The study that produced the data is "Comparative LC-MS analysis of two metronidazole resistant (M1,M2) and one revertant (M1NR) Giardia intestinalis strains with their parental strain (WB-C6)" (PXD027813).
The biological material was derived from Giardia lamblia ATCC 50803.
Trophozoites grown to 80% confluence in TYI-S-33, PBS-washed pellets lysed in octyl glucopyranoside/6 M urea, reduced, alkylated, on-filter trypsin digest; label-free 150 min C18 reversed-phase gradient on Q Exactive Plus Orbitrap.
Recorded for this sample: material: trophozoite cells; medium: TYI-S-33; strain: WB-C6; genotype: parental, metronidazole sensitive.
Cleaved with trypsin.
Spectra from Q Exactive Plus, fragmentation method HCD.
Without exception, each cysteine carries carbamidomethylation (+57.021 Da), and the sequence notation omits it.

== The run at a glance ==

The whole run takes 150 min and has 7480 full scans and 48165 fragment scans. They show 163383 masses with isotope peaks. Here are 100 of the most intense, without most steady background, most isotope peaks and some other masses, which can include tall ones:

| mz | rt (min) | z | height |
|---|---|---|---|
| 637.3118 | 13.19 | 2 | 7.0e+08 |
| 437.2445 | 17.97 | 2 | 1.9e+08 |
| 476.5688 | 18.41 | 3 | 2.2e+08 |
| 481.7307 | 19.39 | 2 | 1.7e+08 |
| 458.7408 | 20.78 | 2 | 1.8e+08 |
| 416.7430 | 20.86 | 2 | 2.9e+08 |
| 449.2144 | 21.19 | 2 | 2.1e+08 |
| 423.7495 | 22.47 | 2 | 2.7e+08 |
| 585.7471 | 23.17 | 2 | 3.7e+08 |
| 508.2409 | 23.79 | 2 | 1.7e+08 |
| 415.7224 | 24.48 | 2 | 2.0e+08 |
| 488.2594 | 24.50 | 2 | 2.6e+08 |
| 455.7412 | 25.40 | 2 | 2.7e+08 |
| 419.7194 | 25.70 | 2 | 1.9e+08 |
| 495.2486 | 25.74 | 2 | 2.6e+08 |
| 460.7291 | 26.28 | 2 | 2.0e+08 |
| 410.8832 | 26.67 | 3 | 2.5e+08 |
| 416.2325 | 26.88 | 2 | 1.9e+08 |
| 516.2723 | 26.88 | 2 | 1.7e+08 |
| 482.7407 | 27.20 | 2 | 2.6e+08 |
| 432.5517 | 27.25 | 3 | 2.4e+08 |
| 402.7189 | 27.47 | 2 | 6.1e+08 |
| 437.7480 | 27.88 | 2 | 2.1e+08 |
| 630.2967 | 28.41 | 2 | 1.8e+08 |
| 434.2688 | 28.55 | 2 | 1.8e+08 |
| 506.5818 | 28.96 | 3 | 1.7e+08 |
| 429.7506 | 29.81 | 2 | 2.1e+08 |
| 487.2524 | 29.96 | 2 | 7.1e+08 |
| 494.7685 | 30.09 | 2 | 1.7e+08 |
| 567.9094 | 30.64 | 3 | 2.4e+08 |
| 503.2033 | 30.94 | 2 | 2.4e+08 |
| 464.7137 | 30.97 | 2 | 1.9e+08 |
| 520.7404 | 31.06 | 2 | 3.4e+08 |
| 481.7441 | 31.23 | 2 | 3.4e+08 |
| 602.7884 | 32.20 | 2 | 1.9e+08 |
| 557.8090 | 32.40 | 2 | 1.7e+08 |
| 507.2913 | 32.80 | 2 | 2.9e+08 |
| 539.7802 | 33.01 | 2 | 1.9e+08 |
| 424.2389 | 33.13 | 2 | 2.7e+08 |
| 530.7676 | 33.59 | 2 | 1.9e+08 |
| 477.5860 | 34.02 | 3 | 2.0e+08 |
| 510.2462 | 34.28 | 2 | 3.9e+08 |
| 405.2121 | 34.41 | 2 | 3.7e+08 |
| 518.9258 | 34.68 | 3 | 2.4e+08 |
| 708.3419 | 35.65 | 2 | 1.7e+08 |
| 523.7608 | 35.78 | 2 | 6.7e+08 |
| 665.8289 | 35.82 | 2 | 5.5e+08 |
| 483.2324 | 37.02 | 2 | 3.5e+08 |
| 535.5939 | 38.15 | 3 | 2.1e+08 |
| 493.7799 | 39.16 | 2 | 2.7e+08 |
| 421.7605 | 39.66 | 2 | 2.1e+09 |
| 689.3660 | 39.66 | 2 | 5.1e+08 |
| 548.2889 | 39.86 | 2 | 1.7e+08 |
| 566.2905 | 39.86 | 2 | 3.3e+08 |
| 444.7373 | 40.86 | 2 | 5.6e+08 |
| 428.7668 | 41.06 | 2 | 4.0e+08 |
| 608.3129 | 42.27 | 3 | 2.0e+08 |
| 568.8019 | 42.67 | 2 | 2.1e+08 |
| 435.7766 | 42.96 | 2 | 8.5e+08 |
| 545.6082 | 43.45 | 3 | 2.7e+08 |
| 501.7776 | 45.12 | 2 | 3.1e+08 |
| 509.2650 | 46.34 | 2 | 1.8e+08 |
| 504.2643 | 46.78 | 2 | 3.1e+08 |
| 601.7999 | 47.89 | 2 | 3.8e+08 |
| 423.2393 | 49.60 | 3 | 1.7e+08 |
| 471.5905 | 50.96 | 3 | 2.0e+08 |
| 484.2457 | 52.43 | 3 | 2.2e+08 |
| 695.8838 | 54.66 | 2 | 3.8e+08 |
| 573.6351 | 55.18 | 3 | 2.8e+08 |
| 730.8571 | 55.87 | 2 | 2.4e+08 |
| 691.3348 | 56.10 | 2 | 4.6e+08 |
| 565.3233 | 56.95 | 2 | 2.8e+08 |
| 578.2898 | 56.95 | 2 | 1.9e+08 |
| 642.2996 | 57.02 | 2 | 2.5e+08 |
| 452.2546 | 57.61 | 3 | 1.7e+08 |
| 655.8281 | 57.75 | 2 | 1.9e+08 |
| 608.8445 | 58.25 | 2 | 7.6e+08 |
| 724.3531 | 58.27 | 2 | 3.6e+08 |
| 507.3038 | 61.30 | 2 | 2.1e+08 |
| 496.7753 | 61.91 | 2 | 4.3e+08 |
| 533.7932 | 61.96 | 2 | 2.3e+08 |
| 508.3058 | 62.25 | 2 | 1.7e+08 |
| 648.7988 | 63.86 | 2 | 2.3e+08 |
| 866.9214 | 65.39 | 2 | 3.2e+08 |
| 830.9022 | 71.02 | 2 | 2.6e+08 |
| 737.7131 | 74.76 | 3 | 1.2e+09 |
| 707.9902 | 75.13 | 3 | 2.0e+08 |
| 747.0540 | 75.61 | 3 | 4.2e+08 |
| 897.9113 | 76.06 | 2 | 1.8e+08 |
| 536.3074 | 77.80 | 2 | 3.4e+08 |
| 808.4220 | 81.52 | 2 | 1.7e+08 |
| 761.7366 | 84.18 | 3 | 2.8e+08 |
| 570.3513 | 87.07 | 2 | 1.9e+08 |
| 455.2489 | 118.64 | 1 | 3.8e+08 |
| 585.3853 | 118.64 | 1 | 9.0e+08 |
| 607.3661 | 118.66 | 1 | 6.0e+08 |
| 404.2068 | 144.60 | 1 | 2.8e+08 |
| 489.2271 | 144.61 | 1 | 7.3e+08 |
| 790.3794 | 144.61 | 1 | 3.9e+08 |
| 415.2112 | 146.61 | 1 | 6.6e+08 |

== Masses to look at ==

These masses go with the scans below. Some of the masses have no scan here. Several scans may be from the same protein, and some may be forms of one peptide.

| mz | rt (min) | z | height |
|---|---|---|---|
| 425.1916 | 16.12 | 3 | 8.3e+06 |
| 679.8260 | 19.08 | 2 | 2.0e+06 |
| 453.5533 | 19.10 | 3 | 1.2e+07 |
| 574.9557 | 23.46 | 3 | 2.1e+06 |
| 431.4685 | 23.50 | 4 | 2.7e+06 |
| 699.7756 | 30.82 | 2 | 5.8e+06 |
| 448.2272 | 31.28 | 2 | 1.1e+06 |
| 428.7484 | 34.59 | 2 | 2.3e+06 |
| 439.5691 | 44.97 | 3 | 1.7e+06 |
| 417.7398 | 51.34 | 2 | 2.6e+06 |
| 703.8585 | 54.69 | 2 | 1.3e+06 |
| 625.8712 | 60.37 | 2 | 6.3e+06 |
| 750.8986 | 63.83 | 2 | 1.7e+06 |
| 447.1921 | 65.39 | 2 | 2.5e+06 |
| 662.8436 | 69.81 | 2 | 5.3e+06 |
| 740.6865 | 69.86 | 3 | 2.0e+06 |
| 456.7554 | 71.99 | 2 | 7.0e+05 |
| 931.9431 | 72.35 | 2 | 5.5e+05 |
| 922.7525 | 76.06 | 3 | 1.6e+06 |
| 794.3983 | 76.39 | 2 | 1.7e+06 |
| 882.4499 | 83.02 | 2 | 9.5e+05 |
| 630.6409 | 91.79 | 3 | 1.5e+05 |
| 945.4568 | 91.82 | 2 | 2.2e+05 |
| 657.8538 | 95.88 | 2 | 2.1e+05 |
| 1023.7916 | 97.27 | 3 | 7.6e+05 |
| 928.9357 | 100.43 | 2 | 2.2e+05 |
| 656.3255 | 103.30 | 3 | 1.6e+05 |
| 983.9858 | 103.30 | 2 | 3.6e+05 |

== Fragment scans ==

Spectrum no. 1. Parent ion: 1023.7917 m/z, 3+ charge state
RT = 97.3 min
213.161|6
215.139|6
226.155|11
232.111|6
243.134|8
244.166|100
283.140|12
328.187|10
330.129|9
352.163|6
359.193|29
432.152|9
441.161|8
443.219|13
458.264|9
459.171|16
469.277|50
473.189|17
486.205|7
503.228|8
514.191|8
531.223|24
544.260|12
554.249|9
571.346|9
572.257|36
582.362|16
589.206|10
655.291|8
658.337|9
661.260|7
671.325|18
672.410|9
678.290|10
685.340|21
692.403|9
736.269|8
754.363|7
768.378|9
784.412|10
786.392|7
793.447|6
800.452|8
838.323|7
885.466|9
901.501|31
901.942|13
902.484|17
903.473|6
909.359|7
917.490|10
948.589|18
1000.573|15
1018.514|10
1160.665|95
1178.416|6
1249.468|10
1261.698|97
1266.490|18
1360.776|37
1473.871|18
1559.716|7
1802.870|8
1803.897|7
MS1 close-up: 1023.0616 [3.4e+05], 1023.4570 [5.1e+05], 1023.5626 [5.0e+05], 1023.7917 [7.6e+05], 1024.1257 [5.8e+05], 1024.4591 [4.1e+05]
Peptide matches: unknown

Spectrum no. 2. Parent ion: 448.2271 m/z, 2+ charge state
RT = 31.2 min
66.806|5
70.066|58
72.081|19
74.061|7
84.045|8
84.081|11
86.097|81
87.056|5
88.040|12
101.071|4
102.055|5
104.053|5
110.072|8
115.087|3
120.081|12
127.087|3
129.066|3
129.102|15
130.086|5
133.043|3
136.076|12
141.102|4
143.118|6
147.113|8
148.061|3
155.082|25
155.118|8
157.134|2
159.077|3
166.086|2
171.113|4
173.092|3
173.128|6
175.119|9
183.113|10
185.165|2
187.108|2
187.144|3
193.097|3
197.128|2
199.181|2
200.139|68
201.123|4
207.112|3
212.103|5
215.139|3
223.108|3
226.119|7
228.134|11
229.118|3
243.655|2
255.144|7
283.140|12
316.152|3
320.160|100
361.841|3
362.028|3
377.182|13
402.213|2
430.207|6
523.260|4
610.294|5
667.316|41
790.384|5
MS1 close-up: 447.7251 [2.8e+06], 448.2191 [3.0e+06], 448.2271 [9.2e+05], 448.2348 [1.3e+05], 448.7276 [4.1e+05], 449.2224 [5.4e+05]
Peptide matches: {"NIGSGSFGR selected as M+1": "50%", "anything else": "50%"}
From: Kinase, AGC PKA (GL50803_0011214, E2RTP0), if the peptide is right
Ion assignments: 86.10 imm(L/I), 200.14 a2, 667.32 y7, 120.08 imm(F), 228.13 b2, 175.12 y1, 87.06 a1, 610.29 y6, 523.26 y5

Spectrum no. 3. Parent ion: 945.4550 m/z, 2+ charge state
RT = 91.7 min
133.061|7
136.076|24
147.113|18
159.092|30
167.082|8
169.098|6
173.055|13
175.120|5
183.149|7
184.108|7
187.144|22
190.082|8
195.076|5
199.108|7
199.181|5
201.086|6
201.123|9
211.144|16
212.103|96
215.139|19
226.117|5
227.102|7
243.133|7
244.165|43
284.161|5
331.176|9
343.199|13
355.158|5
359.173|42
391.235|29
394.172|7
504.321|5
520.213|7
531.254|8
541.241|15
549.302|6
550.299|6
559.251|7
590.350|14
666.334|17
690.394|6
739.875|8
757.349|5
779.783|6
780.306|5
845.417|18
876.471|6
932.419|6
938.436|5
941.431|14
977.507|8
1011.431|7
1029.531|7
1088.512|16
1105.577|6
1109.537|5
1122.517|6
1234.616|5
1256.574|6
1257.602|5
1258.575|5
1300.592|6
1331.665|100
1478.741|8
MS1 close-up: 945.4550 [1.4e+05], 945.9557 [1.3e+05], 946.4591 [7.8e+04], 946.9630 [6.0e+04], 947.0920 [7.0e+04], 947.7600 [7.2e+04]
Peptide matches: {"EAPNFPEQTGEWIFPK": "99%"}
From: Uncharacterized protein (GL50803_00113662, D3KI05)
Ion assignments: 1331.67 y11, 212.10 internal PN, 244.17 y2, 359.17 internal PNF, 159.09 imm(W), 391.24 y3, 845.42 y14^2+, 147.11 y1, 666.33 y11^2+, 541.24 b5-H2O, 739.88 y12^2+, 1478.74 y12, 977.51 y8, 531.25 a5, 184.11 internal PN-CO, 394.17 b4-H2O, 559.25 b5, 199.11 internal PE-CO, 227.10 internal PE, 169.10 internal AP, 690.39 y5, 201.09 b2, 1105.58 y9, 876.47 y7, 504.32 y4, 1234.62 y10

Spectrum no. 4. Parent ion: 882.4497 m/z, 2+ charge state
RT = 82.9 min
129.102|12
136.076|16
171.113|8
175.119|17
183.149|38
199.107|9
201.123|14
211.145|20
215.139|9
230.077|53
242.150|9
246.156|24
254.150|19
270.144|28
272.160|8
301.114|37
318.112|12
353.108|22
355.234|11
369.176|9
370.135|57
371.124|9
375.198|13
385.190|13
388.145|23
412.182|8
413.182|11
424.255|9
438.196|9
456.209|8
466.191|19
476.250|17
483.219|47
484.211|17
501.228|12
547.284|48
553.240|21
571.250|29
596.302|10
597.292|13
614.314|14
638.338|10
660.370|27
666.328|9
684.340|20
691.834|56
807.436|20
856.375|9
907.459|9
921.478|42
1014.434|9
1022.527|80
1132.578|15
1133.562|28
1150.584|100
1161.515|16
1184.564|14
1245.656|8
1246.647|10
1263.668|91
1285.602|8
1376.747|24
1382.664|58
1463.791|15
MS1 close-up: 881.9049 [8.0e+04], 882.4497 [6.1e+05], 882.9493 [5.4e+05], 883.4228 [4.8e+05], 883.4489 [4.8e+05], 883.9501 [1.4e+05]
Peptide matches: {"DNASLLQTNFIATEAR": "99%"}
From: Uncharacterized protein (GL50803_0016353, A8B686)
Ion assignments: 1150.58 y10, 1263.67 y11, 1022.53 y9, 370.14 b4-H2O, 230.08 b2, 547.28 y5, 483.22 b5-H2O, 921.48 y8, 301.11 b3, 1133.56 y10-NH3, 660.37 y6, 246.16 y2, 1376.75 y12, 388.15 b4, 807.44 y7, 254.15 internal ASL-H2O, 476.25 y4, 175.12 y1, 1132.58 y10-H2O, 1463.79 y13, 614.31 b6, 201.12 internal SL, 375.20 y3, 597.29 b6-NH3, 501.23 b5, 355.23 internal LLQ, 596.30 b6-H2O, 1246.65 y11-NH3, 242.15 internal LQ, 1245.66 y11-H2O, 272.16 internal ASL

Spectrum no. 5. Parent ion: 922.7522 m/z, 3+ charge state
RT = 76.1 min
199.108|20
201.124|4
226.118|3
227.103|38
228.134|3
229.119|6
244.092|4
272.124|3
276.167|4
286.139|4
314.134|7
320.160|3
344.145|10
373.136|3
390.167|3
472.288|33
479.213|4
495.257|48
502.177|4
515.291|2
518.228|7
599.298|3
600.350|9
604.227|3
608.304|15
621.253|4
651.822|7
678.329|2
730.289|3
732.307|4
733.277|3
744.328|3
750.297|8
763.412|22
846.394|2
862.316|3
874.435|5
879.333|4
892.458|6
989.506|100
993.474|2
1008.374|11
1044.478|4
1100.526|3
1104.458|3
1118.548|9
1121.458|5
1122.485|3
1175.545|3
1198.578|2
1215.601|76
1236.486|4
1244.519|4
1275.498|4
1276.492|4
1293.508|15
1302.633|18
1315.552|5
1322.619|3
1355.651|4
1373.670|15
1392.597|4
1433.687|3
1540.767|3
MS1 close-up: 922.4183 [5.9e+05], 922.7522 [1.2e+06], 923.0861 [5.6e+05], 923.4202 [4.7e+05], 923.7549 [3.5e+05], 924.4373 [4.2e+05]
Peptide matches: {"LDDYNEEELDGVASPEPEYQPVTR selected as M+1": "99%"}
From: Uncharacterized protein (GL50803_0016353, A8B686)
Ion assignments: 989.51 y8, 1215.60 y10, 495.26 y8^2+, 227.10 internal PE, 472.29 y4, 763.41 y6, 199.11 internal PE-CO, 1302.63 y11, 608.30 y10^2+, 1293.51 b11, 1373.67 y12, 1008.37 b8, 344.15 b3, 600.35 y5, 1118.55 y9, 750.30 b6, 314.13 internal SPE, 651.82 y11^2+, 518.23 internal PEYQ, 892.46 y7, 229.12 b2, 874.44 y7-H2O, 1121.46 b9, 286.14 internal LDG, 1276.49 b11-NH3, 1236.49 b10, 201.12 a2, 276.17 y2, 621.25 b5, 1392.60 b12, 879.33 b7, 1275.50 b11-H2O, 1355.65 y12-H2O, 502.18 internal NEEE, 244.09 internal NE, 733.28 b6-NH3, 599.30 y10-H2O^2+, 862.32 b7-NH3, 228.13 y4-NH3^2+, 390.17 internal PEY, 226.12 internal QP, 604.23 b5-NH3, 1100.53 y9-H2O, 373.14 internal NEE, 272.12 internal DGV, 678.33 y12-H2O^2+, 1198.58 y10-NH3

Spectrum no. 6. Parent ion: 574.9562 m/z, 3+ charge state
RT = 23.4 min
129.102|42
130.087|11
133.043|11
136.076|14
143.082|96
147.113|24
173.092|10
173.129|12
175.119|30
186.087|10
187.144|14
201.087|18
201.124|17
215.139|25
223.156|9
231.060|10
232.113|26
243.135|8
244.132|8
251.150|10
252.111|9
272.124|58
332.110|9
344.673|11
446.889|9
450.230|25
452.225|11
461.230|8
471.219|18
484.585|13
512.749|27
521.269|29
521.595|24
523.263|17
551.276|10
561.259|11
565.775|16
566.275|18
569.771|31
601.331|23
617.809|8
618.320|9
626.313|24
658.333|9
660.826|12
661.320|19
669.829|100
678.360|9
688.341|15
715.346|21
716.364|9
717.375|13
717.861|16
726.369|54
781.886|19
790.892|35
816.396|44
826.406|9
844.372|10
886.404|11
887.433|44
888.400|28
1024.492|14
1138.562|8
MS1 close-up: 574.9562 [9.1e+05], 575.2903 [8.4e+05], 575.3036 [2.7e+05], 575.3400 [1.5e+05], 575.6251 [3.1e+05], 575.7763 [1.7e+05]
Peptide matches: {"AAELSLNHATGHASSTR": "99%"}
From: Uncharacterized protein (GL50803_0016353, A8B686)
Ion assignments: 669.83 y13^2+, 143.08 b2, 272.12 b3, 726.37 y14^2+, 816.40 y8, 887.43 y9, 790.89 y15^2+, 569.77 y11^2+, 175.12 y1, 521.27 y5, 512.75 y10^2+, 215.14 internal EL-CO, 450.23 y4, 626.31 y12^2+, 715.35 y7, 661.32 y13-NH3^2+, 781.89 y15-H2O^2+, 201.09 internal AE, 201.12 internal LS, 717.86 y14-NH3^2+, 1024.49 y10, 484.59 y14^3+, 173.13 internal LS-CO, 660.83 y13-H2O^2+, 452.23 internal SLNH, 561.26 y11-NH3^2+, 551.28 y16^3+, 173.09 internal AT, 826.41 y16^2+, 252.11 internal NH, 243.14 internal EL, 244.13 a3

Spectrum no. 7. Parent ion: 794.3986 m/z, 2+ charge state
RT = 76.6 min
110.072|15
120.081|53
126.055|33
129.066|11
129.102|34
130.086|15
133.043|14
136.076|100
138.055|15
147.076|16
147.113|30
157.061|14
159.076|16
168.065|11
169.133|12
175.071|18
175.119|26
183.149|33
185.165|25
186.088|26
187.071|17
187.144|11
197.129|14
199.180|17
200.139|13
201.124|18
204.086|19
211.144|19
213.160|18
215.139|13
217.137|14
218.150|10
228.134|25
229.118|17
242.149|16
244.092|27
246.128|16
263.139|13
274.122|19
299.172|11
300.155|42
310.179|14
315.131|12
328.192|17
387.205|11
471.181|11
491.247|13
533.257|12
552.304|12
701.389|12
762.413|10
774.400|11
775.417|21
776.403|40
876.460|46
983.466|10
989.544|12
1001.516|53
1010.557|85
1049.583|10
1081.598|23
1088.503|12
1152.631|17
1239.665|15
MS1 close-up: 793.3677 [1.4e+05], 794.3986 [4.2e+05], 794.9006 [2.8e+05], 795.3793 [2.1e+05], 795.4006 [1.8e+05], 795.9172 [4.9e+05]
Peptide matches: {"SSSSSAAPFTLIEYK": "99%"}
From: Uncharacterized protein (GL50803_0016353, A8B686)
Ion assignments: 136.08 imm(Y), 1010.56 y8, 120.08 imm(F), 129.10 y1-H2O, 147.11 y1, 244.09 b3-H2O, 1081.60 y9, 175.07 b2, 1152.63 y10, 147.08 a2, 1239.67 y11, 130.09 y1-NH3, 157.06 b2-H2O, 310.18 y2, 552.30 y4, 701.39 internal PFTLIE, 387.21 internal AAPF

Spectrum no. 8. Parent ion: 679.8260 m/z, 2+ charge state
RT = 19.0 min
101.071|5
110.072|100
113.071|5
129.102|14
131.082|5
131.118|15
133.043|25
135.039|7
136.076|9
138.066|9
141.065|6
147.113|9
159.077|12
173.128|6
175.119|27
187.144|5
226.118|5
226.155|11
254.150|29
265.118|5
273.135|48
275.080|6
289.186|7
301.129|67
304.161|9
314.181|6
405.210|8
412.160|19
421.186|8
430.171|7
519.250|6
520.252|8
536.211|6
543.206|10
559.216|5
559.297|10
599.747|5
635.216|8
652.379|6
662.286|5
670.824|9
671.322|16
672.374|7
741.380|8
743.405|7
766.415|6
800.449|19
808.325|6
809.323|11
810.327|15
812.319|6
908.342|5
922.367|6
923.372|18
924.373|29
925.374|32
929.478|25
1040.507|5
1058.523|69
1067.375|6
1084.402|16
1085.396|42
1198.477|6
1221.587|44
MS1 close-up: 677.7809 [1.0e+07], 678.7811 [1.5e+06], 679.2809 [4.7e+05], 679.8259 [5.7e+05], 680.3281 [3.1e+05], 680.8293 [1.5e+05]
Peptide matches: {"HYEEGAIQQQR": "99%"}
From: Uncharacterized protein (GL50803_0016353, A8B686)
Ion assignments: 110.07 imm(H), 1058.52 y9, 301.13 b2, 273.14 a2, 1221.59 y10, 175.12 y1, 929.48 y8, 412.16 b3-H2O, 800.45 y7, 671.32 p-NH3^2+, 559.30 y4, 670.82 p-H2O^2+, 136.08 imm(Y), 743.41 y6, 672.37 y5, 430.17 b3, 559.22 b4, 1040.51 y9-H2O, 101.07 imm(Q)

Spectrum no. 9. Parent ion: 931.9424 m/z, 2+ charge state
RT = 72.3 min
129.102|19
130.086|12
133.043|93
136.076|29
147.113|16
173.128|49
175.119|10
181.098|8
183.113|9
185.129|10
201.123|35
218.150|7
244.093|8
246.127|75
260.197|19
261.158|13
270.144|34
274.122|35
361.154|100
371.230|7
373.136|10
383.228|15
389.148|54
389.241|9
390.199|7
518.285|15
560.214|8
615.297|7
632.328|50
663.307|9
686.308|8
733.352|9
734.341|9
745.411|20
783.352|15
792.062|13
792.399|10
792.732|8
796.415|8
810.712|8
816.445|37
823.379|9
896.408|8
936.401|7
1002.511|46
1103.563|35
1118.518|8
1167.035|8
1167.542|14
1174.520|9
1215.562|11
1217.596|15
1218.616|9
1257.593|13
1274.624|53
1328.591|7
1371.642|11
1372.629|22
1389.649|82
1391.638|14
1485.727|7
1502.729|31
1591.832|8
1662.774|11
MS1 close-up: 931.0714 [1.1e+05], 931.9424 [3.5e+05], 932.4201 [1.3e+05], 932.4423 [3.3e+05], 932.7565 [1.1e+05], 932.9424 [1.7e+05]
Peptide matches: {"SICIDGNTADAINEEIK": "99%"}
From: Uncharacterized protein (GL50803_0016353, A8B686)
Ion assignments: 361.15 b3, 133.04 imm(C(cam)), 1389.65 y13, 246.13 internal IC-CO, 389.15 internal CID, 1274.62 y12, 632.33 y5, 173.13 a2, 1002.51 y9, 816.45 y7, 1103.56 y10, 274.12 internal IC, 201.12 b2, 1502.73 y14, 1372.63 y13-NH3, 745.41 y6, 129.10 y1-H2O, 260.20 y2, 147.11 y1, 518.29 y4, 1217.60 y11, 1257.59 y12-NH3, 130.09 y1-NH3, 1662.77 y15, 1371.64 y13-H2O, 185.13 internal AI, 373.14 internal NEE, 389.24 y3, 823.38 y15-NH3^2+, 183.11 b2-H2O, 244.09 internal NE, 615.30 y5-NH3, 371.23 y3-H2O, 1328.59 b13-NH3

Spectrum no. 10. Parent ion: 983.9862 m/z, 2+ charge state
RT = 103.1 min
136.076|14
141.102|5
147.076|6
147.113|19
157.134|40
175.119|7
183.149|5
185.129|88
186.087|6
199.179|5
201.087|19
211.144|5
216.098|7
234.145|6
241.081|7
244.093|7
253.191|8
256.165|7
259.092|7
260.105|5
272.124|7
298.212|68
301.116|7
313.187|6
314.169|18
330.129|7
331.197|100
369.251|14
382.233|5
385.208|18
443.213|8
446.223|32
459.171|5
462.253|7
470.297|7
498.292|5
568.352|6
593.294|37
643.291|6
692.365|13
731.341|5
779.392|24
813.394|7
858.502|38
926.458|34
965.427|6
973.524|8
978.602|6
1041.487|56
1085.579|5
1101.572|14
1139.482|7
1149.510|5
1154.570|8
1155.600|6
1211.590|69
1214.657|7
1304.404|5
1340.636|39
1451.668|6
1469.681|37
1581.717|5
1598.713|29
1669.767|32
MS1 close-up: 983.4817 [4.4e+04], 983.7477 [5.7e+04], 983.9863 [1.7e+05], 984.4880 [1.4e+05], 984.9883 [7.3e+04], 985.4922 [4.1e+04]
Peptide matches: {"ALLAEEEGIDFSVFDPSK": "99%"}
From: Uncharacterized protein (GL50803_0016353, A8B686)
Ion assignments: 331.20 y3, 185.13 b2, 1211.59 y11, 298.21 b3, 1041.49 y9, 157.13 a2, 1340.64 y12, 593.29 y5, 1469.68 y13, 926.46 y8, 446.22 y4, 1669.77 y15, 1598.71 y14, 779.39 y7, 201.09 internal AE, 147.11 y1, 314.17 y3-NH3, 369.25 b4, 692.37 y6, 1154.57 y10, 443.21 internal LAEE, 259.09 internal EE, 330.13 internal AEE, 813.39 b8, 241.08 internal EE-H2O, 470.30 a5, 1451.67 y13-H2O, 234.15 y2, 313.19 y3-H2O, 459.17 internal AEEE, 498.29 b5

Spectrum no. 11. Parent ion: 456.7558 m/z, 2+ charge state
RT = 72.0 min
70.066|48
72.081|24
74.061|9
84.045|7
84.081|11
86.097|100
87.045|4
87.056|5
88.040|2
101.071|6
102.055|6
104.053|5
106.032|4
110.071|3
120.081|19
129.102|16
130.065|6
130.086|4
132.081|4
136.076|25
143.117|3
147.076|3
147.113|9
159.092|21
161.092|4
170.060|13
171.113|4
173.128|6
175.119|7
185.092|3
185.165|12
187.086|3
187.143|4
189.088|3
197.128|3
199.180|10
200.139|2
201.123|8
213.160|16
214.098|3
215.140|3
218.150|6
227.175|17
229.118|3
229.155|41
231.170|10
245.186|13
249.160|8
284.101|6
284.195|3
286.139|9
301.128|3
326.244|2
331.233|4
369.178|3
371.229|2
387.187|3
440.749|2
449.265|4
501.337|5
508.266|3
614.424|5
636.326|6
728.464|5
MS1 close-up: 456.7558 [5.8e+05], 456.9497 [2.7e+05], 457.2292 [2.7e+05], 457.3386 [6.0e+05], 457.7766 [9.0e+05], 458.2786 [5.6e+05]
Peptide matches: not identified

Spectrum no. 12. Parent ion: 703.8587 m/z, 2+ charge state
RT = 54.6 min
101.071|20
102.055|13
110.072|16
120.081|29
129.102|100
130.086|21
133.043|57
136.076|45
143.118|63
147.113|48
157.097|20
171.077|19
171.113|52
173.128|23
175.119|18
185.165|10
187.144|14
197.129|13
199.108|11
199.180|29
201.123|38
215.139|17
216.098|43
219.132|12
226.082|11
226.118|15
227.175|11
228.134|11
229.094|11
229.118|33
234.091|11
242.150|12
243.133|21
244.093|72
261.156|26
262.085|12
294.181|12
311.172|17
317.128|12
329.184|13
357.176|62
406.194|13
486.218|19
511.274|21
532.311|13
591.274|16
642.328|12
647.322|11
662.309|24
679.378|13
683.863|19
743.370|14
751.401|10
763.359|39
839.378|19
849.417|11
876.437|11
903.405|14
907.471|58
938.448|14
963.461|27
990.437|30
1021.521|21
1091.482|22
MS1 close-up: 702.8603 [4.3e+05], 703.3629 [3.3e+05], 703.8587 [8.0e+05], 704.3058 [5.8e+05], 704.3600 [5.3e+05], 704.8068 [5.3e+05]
Peptide matches: {"LGASINNGTADIMK selected as M+2": "75%", "anything else": "25%"}
From: Kinase, AGC PKA (GL50803_0011214, E2RTP0), if the peptide is right
Ion assignments: 129.10 y1-H2O, 143.12 a2, 171.11 b2, 147.11 y1, 963.46 y9, 130.09 y1-NH3, 311.17 b4-H2O, 329.18 b4, 242.15 b3, 849.42 y8

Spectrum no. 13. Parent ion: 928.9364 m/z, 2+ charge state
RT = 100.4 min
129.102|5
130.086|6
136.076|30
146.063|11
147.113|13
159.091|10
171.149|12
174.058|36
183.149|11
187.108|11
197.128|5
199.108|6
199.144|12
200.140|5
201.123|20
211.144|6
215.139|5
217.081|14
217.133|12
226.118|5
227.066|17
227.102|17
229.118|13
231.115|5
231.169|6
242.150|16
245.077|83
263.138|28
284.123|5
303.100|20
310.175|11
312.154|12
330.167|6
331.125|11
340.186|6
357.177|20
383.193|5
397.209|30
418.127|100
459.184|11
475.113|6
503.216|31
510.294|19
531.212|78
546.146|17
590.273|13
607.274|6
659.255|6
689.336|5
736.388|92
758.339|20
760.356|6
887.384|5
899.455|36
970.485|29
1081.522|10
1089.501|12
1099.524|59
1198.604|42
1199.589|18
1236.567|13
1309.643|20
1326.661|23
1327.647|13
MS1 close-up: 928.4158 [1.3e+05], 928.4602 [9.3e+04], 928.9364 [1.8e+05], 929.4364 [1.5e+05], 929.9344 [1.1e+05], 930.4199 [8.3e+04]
Peptide matches: {"(+42.01)-MEDIQVEAYPELSYK": "99%"}
From: Kinase, AGC PKA (GL50803_0011214, E2RTP0)
Ion assignments: 418.13 b3, 736.39 y6, 245.08 internal ED, 531.21 b4, 1099.52 y9, 1198.60 y10, 899.46 y7, 174.06 b1, 503.22 a4, 397.21 y3, 136.08 imm(Y), 970.49 y8, 1326.66 y11, 303.10 b2, 357.18 internal DIQ, 1309.64 y11-NH3, 758.34 b6, 201.12 internal LS, 510.29 y4, 227.07 internal ED-H2O, 227.10 internal PE, 242.15 internal IQ, 217.08 internal ED-CO, 147.11 y1, 229.12 internal DI, 312.15 internal ELS-H2O, 146.06 a1, 310.18 y2, 1081.52 y9-H2O, 340.19 internal PEL, 330.17 internal ELS, 199.11 internal PE-CO, 130.09 y1-NH3, 887.38 b7, 129.10 y1-H2O

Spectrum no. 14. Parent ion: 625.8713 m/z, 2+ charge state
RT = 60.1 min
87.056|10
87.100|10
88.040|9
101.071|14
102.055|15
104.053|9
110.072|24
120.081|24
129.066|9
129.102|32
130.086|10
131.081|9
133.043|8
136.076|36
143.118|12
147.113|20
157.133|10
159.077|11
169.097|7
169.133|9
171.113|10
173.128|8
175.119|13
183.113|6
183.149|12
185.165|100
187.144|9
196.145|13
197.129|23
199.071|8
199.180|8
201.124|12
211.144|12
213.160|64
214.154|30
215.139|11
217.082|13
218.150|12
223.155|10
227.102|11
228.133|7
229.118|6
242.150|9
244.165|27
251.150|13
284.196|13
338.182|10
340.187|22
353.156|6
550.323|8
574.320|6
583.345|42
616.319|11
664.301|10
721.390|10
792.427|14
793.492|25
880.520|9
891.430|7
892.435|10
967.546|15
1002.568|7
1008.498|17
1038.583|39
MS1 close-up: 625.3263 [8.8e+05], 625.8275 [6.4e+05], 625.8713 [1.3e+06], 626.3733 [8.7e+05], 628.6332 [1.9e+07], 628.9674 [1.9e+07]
Peptide matches: {"LVASSPIPLEPK": "99%"}
From: Uncharacterized protein (GL50803_0016353, A8B686)
Ion assignments: 185.17 a2, 213.16 b2, 583.35 y5, 1038.58 y10, 129.10 y1-H2O, 244.17 y2, 340.19 internal PLE, 147.11 y1, 967.55 y9, 102.06 imm(E), 284.20 b3, 130.09 y1-NH3, 880.52 y8, 550.32 internal PIPLE

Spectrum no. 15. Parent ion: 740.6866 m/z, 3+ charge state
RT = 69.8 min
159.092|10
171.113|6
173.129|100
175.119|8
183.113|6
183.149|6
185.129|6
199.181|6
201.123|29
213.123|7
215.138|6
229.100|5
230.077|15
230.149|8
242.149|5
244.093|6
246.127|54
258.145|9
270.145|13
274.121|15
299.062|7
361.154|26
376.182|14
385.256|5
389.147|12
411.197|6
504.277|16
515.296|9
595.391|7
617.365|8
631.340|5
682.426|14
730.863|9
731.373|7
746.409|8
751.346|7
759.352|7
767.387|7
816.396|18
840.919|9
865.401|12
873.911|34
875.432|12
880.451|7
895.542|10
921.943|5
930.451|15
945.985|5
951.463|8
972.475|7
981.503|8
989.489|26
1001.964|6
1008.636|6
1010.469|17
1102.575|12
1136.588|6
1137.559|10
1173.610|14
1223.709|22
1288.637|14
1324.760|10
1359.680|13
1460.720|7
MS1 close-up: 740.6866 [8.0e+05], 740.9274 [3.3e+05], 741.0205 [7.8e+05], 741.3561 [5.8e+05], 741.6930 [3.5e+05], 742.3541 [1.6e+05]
Relative to scan 9, this peptide measures about 357.17 Da heavier. Shared peaks include scan 9's b2 and b3. Shifted by that mass: scan 9's y1 to 504.28 (y4 here), y2 to 617.37 (y5 here), y3 to 746.41 (y6 here), y5 to 989.49 (y8 here), y6 to 1102.58 (y9 here).
Peptide matches: {"SICIDGNTADAINEEIKNDK": "99%"}
From: Uncharacterized protein (GL50803_0016353, A8B686)
Ion assignments: 173.13 a2, 246.13 internal IC-CO, 873.91 y16^2+, 201.12 b2, 989.49 y8, 361.15 b3, 816.40 y15^2+, 1010.47 y18^2+, 504.28 y4, 930.45 y17^2+, 230.08 internal ND, 274.12 internal IC, 1173.61 y10, 376.18 y3, 1288.64 y11, 1359.68 y12, 1102.58 y9, 389.15 internal CID, 865.40 y16-NH3^2+, 730.86 y13^2+, 617.37 y5, 746.41 y6, 1460.72 y13, 244.09 internal NE, 185.13 internal AI, 183.11 b2-H2O, 921.94 y17-NH3^2+

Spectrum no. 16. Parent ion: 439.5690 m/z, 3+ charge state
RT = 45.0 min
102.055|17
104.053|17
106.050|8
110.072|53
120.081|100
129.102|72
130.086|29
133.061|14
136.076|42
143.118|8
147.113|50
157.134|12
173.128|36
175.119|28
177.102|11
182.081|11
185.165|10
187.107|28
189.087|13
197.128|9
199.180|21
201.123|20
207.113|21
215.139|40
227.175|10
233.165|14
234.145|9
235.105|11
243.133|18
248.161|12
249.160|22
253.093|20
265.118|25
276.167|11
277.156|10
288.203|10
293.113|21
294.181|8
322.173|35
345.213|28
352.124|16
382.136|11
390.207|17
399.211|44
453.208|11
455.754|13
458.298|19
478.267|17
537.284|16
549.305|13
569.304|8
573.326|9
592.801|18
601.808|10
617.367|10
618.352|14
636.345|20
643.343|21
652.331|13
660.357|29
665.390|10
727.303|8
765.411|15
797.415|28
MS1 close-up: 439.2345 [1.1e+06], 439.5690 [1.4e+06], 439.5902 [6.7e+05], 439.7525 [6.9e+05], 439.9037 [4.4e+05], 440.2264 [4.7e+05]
Peptide matches: {"IEYIHSDLPTK selected as M+1": "99%"}
From: Uncharacterized protein (GL50803_0016353, A8B686)
Ion assignments: 129.10 y1-H2O, 110.07 imm(H), 147.11 y1, 399.21 y7^2+, 136.08 imm(Y), 215.14 a2, 130.09 y1-NH3, 660.36 y6, 345.21 y3, 797.42 y7, 458.30 y4, 592.80 y10-H2O^2+, 243.13 b2, 102.06 imm(E), 390.21 y7-H2O^2+, 537.28 y9^2+, 455.75 y8^2+, 248.16 y2, 453.21 internal IHSD, 601.81 y10^2+, 573.33 y5

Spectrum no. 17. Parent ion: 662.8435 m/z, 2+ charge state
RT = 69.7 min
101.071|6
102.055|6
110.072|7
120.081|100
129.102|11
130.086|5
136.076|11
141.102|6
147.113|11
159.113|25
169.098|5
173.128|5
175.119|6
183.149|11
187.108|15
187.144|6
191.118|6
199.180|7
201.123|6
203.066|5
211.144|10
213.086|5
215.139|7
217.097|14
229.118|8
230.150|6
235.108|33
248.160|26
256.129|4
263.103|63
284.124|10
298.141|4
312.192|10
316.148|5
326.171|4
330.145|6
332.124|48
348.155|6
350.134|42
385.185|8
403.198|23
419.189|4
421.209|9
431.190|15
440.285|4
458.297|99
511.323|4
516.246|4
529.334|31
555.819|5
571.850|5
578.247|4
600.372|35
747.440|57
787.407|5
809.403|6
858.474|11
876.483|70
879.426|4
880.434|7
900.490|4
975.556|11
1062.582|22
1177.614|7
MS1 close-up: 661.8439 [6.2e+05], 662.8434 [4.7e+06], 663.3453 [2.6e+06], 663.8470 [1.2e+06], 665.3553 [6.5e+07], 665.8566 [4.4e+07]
Peptide matches: {"FDSVEFAAPITK": "99%"}
From: Uncharacterized protein (GL50803_0016353, A8B686)
Ion assignments: 120.08 imm(F), 458.30 y4, 876.48 y8, 263.10 b2, 747.44 y7, 332.12 b3-H2O, 350.13 b3, 600.37 y6, 235.11 a2, 529.33 y5, 248.16 y2, 159.11 internal SV-CO, 1062.58 y10, 187.11 internal SV, 431.19 b4-H2O, 129.10 y1-H2O, 183.15 internal PI-CO, 147.11 y1, 858.47 y8-H2O, 975.56 y9, 211.14 internal PI, 312.19 internal PIT, 229.12 internal VE, 1177.61 y11, 215.14 internal IT, 141.10 internal AP-CO, 187.14 internal IT-CO, 201.12 internal VE-CO, 330.15 internal EFA-H2O, 102.06 imm(E), 230.15 y2-H2O, 348.16 internal EFA, 316.15 internal SVE, 130.09 y1-NH3, 203.07 internal DS, 169.10 internal AP, 440.29 y4-H2O, 578.25 b5, 511.32 y5-H2O, 298.14 internal SVE-H2O

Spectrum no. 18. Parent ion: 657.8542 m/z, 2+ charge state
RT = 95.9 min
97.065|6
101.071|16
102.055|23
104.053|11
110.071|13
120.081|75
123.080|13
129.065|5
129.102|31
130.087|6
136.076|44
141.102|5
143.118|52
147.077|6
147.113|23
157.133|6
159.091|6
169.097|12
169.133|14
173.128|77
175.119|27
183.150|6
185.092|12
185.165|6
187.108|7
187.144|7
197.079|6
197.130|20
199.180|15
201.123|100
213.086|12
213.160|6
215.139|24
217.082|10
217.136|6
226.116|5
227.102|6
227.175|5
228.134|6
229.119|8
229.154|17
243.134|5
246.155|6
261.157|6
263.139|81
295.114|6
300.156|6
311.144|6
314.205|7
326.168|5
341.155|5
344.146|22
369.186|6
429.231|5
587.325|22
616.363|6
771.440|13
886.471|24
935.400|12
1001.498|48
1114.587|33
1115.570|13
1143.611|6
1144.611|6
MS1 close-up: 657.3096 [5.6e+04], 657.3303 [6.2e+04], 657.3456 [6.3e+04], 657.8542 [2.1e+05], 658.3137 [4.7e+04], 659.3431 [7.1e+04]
Peptide matches: {"SLLDDLANNIAR": "99%"}
From: rRNA adenine N(6)-methyltransferase (GL50803_0014842, A8BXW1)
Ion assignments: 201.12 b2, 173.13 a2, 1001.50 y9, 1114.59 y10, 175.12 y1, 886.47 y8, 344.15 internal LDD, 587.33 y5, 771.44 y7, 314.21 b3, 300.16 internal DLA, 246.16 y2, 429.23 b4

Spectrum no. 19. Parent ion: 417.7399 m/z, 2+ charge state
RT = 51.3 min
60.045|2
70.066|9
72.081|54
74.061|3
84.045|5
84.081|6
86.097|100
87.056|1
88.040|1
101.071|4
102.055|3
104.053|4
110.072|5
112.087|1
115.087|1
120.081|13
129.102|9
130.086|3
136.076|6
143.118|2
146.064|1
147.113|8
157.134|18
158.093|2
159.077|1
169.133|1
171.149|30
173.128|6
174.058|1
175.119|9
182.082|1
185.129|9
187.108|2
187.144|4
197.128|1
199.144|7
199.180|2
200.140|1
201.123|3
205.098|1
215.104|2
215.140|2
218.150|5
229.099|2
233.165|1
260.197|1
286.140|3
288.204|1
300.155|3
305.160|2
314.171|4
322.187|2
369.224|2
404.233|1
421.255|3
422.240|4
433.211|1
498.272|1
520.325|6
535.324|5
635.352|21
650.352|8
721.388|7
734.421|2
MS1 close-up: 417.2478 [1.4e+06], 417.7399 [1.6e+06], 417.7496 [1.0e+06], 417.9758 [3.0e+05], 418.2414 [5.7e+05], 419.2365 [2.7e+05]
Peptide matches: {"LADLGFAK": "99%"}
From: Kinase, AGC PKA (GL50803_0011214, E2RTP0)
Ion assignments: 86.10 imm(L/I), 157.13 a2, 120.08 imm(F), 129.10 y1-H2O, 185.13 b2, 650.35 y6, 147.11 y1, 721.39 y7, 84.08 imm(K-NH3), 535.32 y5, 218.15 y2, 422.24 y4, 201.12 y2-NH3, 300.16 b3, 286.14 internal DLG, 130.09 y1-NH3, 88.04 imm(D), 200.14 y2-H2O, 433.21 internal DLGF, 205.10 internal GF
Likely also present: VVDVVFR (2+, m/z 417.25): 175.12 y1, 199.14 b2, 314.17 b3, 322.19 y2, 421.26 y3, 520.33 y4, 635.35 y5, 734.42 y6

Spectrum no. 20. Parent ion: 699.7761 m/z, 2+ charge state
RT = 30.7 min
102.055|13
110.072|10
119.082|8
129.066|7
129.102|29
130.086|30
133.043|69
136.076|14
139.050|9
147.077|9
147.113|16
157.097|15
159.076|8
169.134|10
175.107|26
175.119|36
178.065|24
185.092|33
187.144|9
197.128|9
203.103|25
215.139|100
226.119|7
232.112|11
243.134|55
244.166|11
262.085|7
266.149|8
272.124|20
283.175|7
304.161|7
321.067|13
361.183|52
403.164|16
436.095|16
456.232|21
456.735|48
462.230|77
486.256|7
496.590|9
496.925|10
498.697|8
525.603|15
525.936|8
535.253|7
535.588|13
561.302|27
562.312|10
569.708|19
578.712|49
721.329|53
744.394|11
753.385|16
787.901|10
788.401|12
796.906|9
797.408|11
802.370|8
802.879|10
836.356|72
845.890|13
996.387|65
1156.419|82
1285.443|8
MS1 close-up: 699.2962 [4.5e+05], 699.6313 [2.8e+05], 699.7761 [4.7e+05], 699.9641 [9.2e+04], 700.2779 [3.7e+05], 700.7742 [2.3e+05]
Peptide matches: {"LECCDCVTGER": "99%"}
From: Uncharacterized protein (GL50803_0016353, A8B686)
Ion assignments: 215.14 a2, 1156.42 y9, 462.23 y4, 836.36 y7, 133.04 imm(C(cam)), 996.39 y8, 243.13 b2, 721.33 y6, 361.18 y3, 578.71 y9^2+, 175.12 y1, 561.30 y5, 569.71 y9-H2O^2+, 403.16 b3, 436.10 internal CCD, 321.07 internal CC, 102.06 imm(E), 159.08 internal TG, 498.70 y8^2+, 304.16 y2

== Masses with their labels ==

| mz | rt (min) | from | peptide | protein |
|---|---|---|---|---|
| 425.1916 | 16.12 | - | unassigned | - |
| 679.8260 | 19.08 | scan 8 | HYEEGAIQQQR | Uncharacterized protein (A8B686) |
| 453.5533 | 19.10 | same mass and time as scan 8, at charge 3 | HYEEGAIQQQR | Uncharacterized protein (A8B686) |
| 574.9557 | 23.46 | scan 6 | AAELSLNHATGHASSTR | Uncharacterized protein (A8B686) |
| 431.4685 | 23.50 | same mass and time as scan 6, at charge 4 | AAELSLNHATGHASSTR | Uncharacterized protein (A8B686) |
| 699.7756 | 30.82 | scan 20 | LECCDCVTGER | Uncharacterized protein (A8B686) |
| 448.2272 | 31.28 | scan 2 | NIGSGSFGR selected as M+1 (uncertain) | Kinase, AGC PKA (E2RTP0), if the peptide is right |
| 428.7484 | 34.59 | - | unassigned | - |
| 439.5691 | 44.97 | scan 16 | IEYIHSDLPTK selected as M+1 | Uncharacterized protein (A8B686) |
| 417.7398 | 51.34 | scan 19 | LADLGFAK | Kinase, AGC PKA (E2RTP0) |
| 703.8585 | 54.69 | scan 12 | LGASINNGTADIMK selected as M+2 (uncertain) | Kinase, AGC PKA (E2RTP0), if the peptide is right |
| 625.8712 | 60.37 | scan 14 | LVASSPIPLEPK | Uncharacterized protein (A8B686) |
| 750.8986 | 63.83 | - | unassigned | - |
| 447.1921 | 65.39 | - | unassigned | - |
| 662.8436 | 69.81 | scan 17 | FDSVEFAAPITK | Uncharacterized protein (A8B686) |
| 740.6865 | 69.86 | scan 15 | SICIDGNTADAINEEIKNDK | Uncharacterized protein (A8B686) |
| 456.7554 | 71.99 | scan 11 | unassigned | - |
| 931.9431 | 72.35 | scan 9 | SICIDGNTADAINEEIK | Uncharacterized protein (A8B686) |
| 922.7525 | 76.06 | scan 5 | LDDYNEEELDGVASPEPEYQPVTR selected as M+1 | Uncharacterized protein (A8B686) |
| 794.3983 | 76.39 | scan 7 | SSSSSAAPFTLIEYK | Uncharacterized protein (A8B686) |
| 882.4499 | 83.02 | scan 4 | DNASLLQTNFIATEAR | Uncharacterized protein (A8B686) |
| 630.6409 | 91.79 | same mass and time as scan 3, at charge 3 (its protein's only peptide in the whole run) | EAPNFPEQTGEWIFPK | Uncharacterized protein (D3KI05) (rests on one peptide) |
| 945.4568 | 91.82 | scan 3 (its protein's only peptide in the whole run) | EAPNFPEQTGEWIFPK | Uncharacterized protein (D3KI05) (rests on one peptide) |
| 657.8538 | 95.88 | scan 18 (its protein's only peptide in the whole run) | SLLDDLANNIAR | rRNA adenine N(6)-methyltransferase (A8BXW1) (rests on one peptide) |
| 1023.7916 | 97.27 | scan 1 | unassigned | - |
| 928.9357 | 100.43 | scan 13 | (+42.01)-MEDIQVEAYPELSYK | Kinase, AGC PKA (E2RTP0) |
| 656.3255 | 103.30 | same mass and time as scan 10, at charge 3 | ALLAEEEGIDFSVFDPSK | Uncharacterized protein (A8B686) |
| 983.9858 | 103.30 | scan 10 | ALLAEEEGIDFSVFDPSK | Uncharacterized protein (A8B686) |

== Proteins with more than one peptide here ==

- Scans 4, 5, 6, 7, 8, 9, 10, 14, 15, 16, 17 and 20: 12 peptides of Uncharacterized protein (GL50803_0016353, A8B686). These scans cover residues 67-89, 121-132, 227-241, 300-315, 439-449, 529-546, 550-566, 571-590 and 596-630 of its 755 residues.
- Scans 13 and 19: 2 peptides of Kinase, AGC PKA (GL50803_0011214, E2RTP0). These scans cover residues 1-15 and 156-163 of its 359 residues. Scans 2 and 12 may belong here too.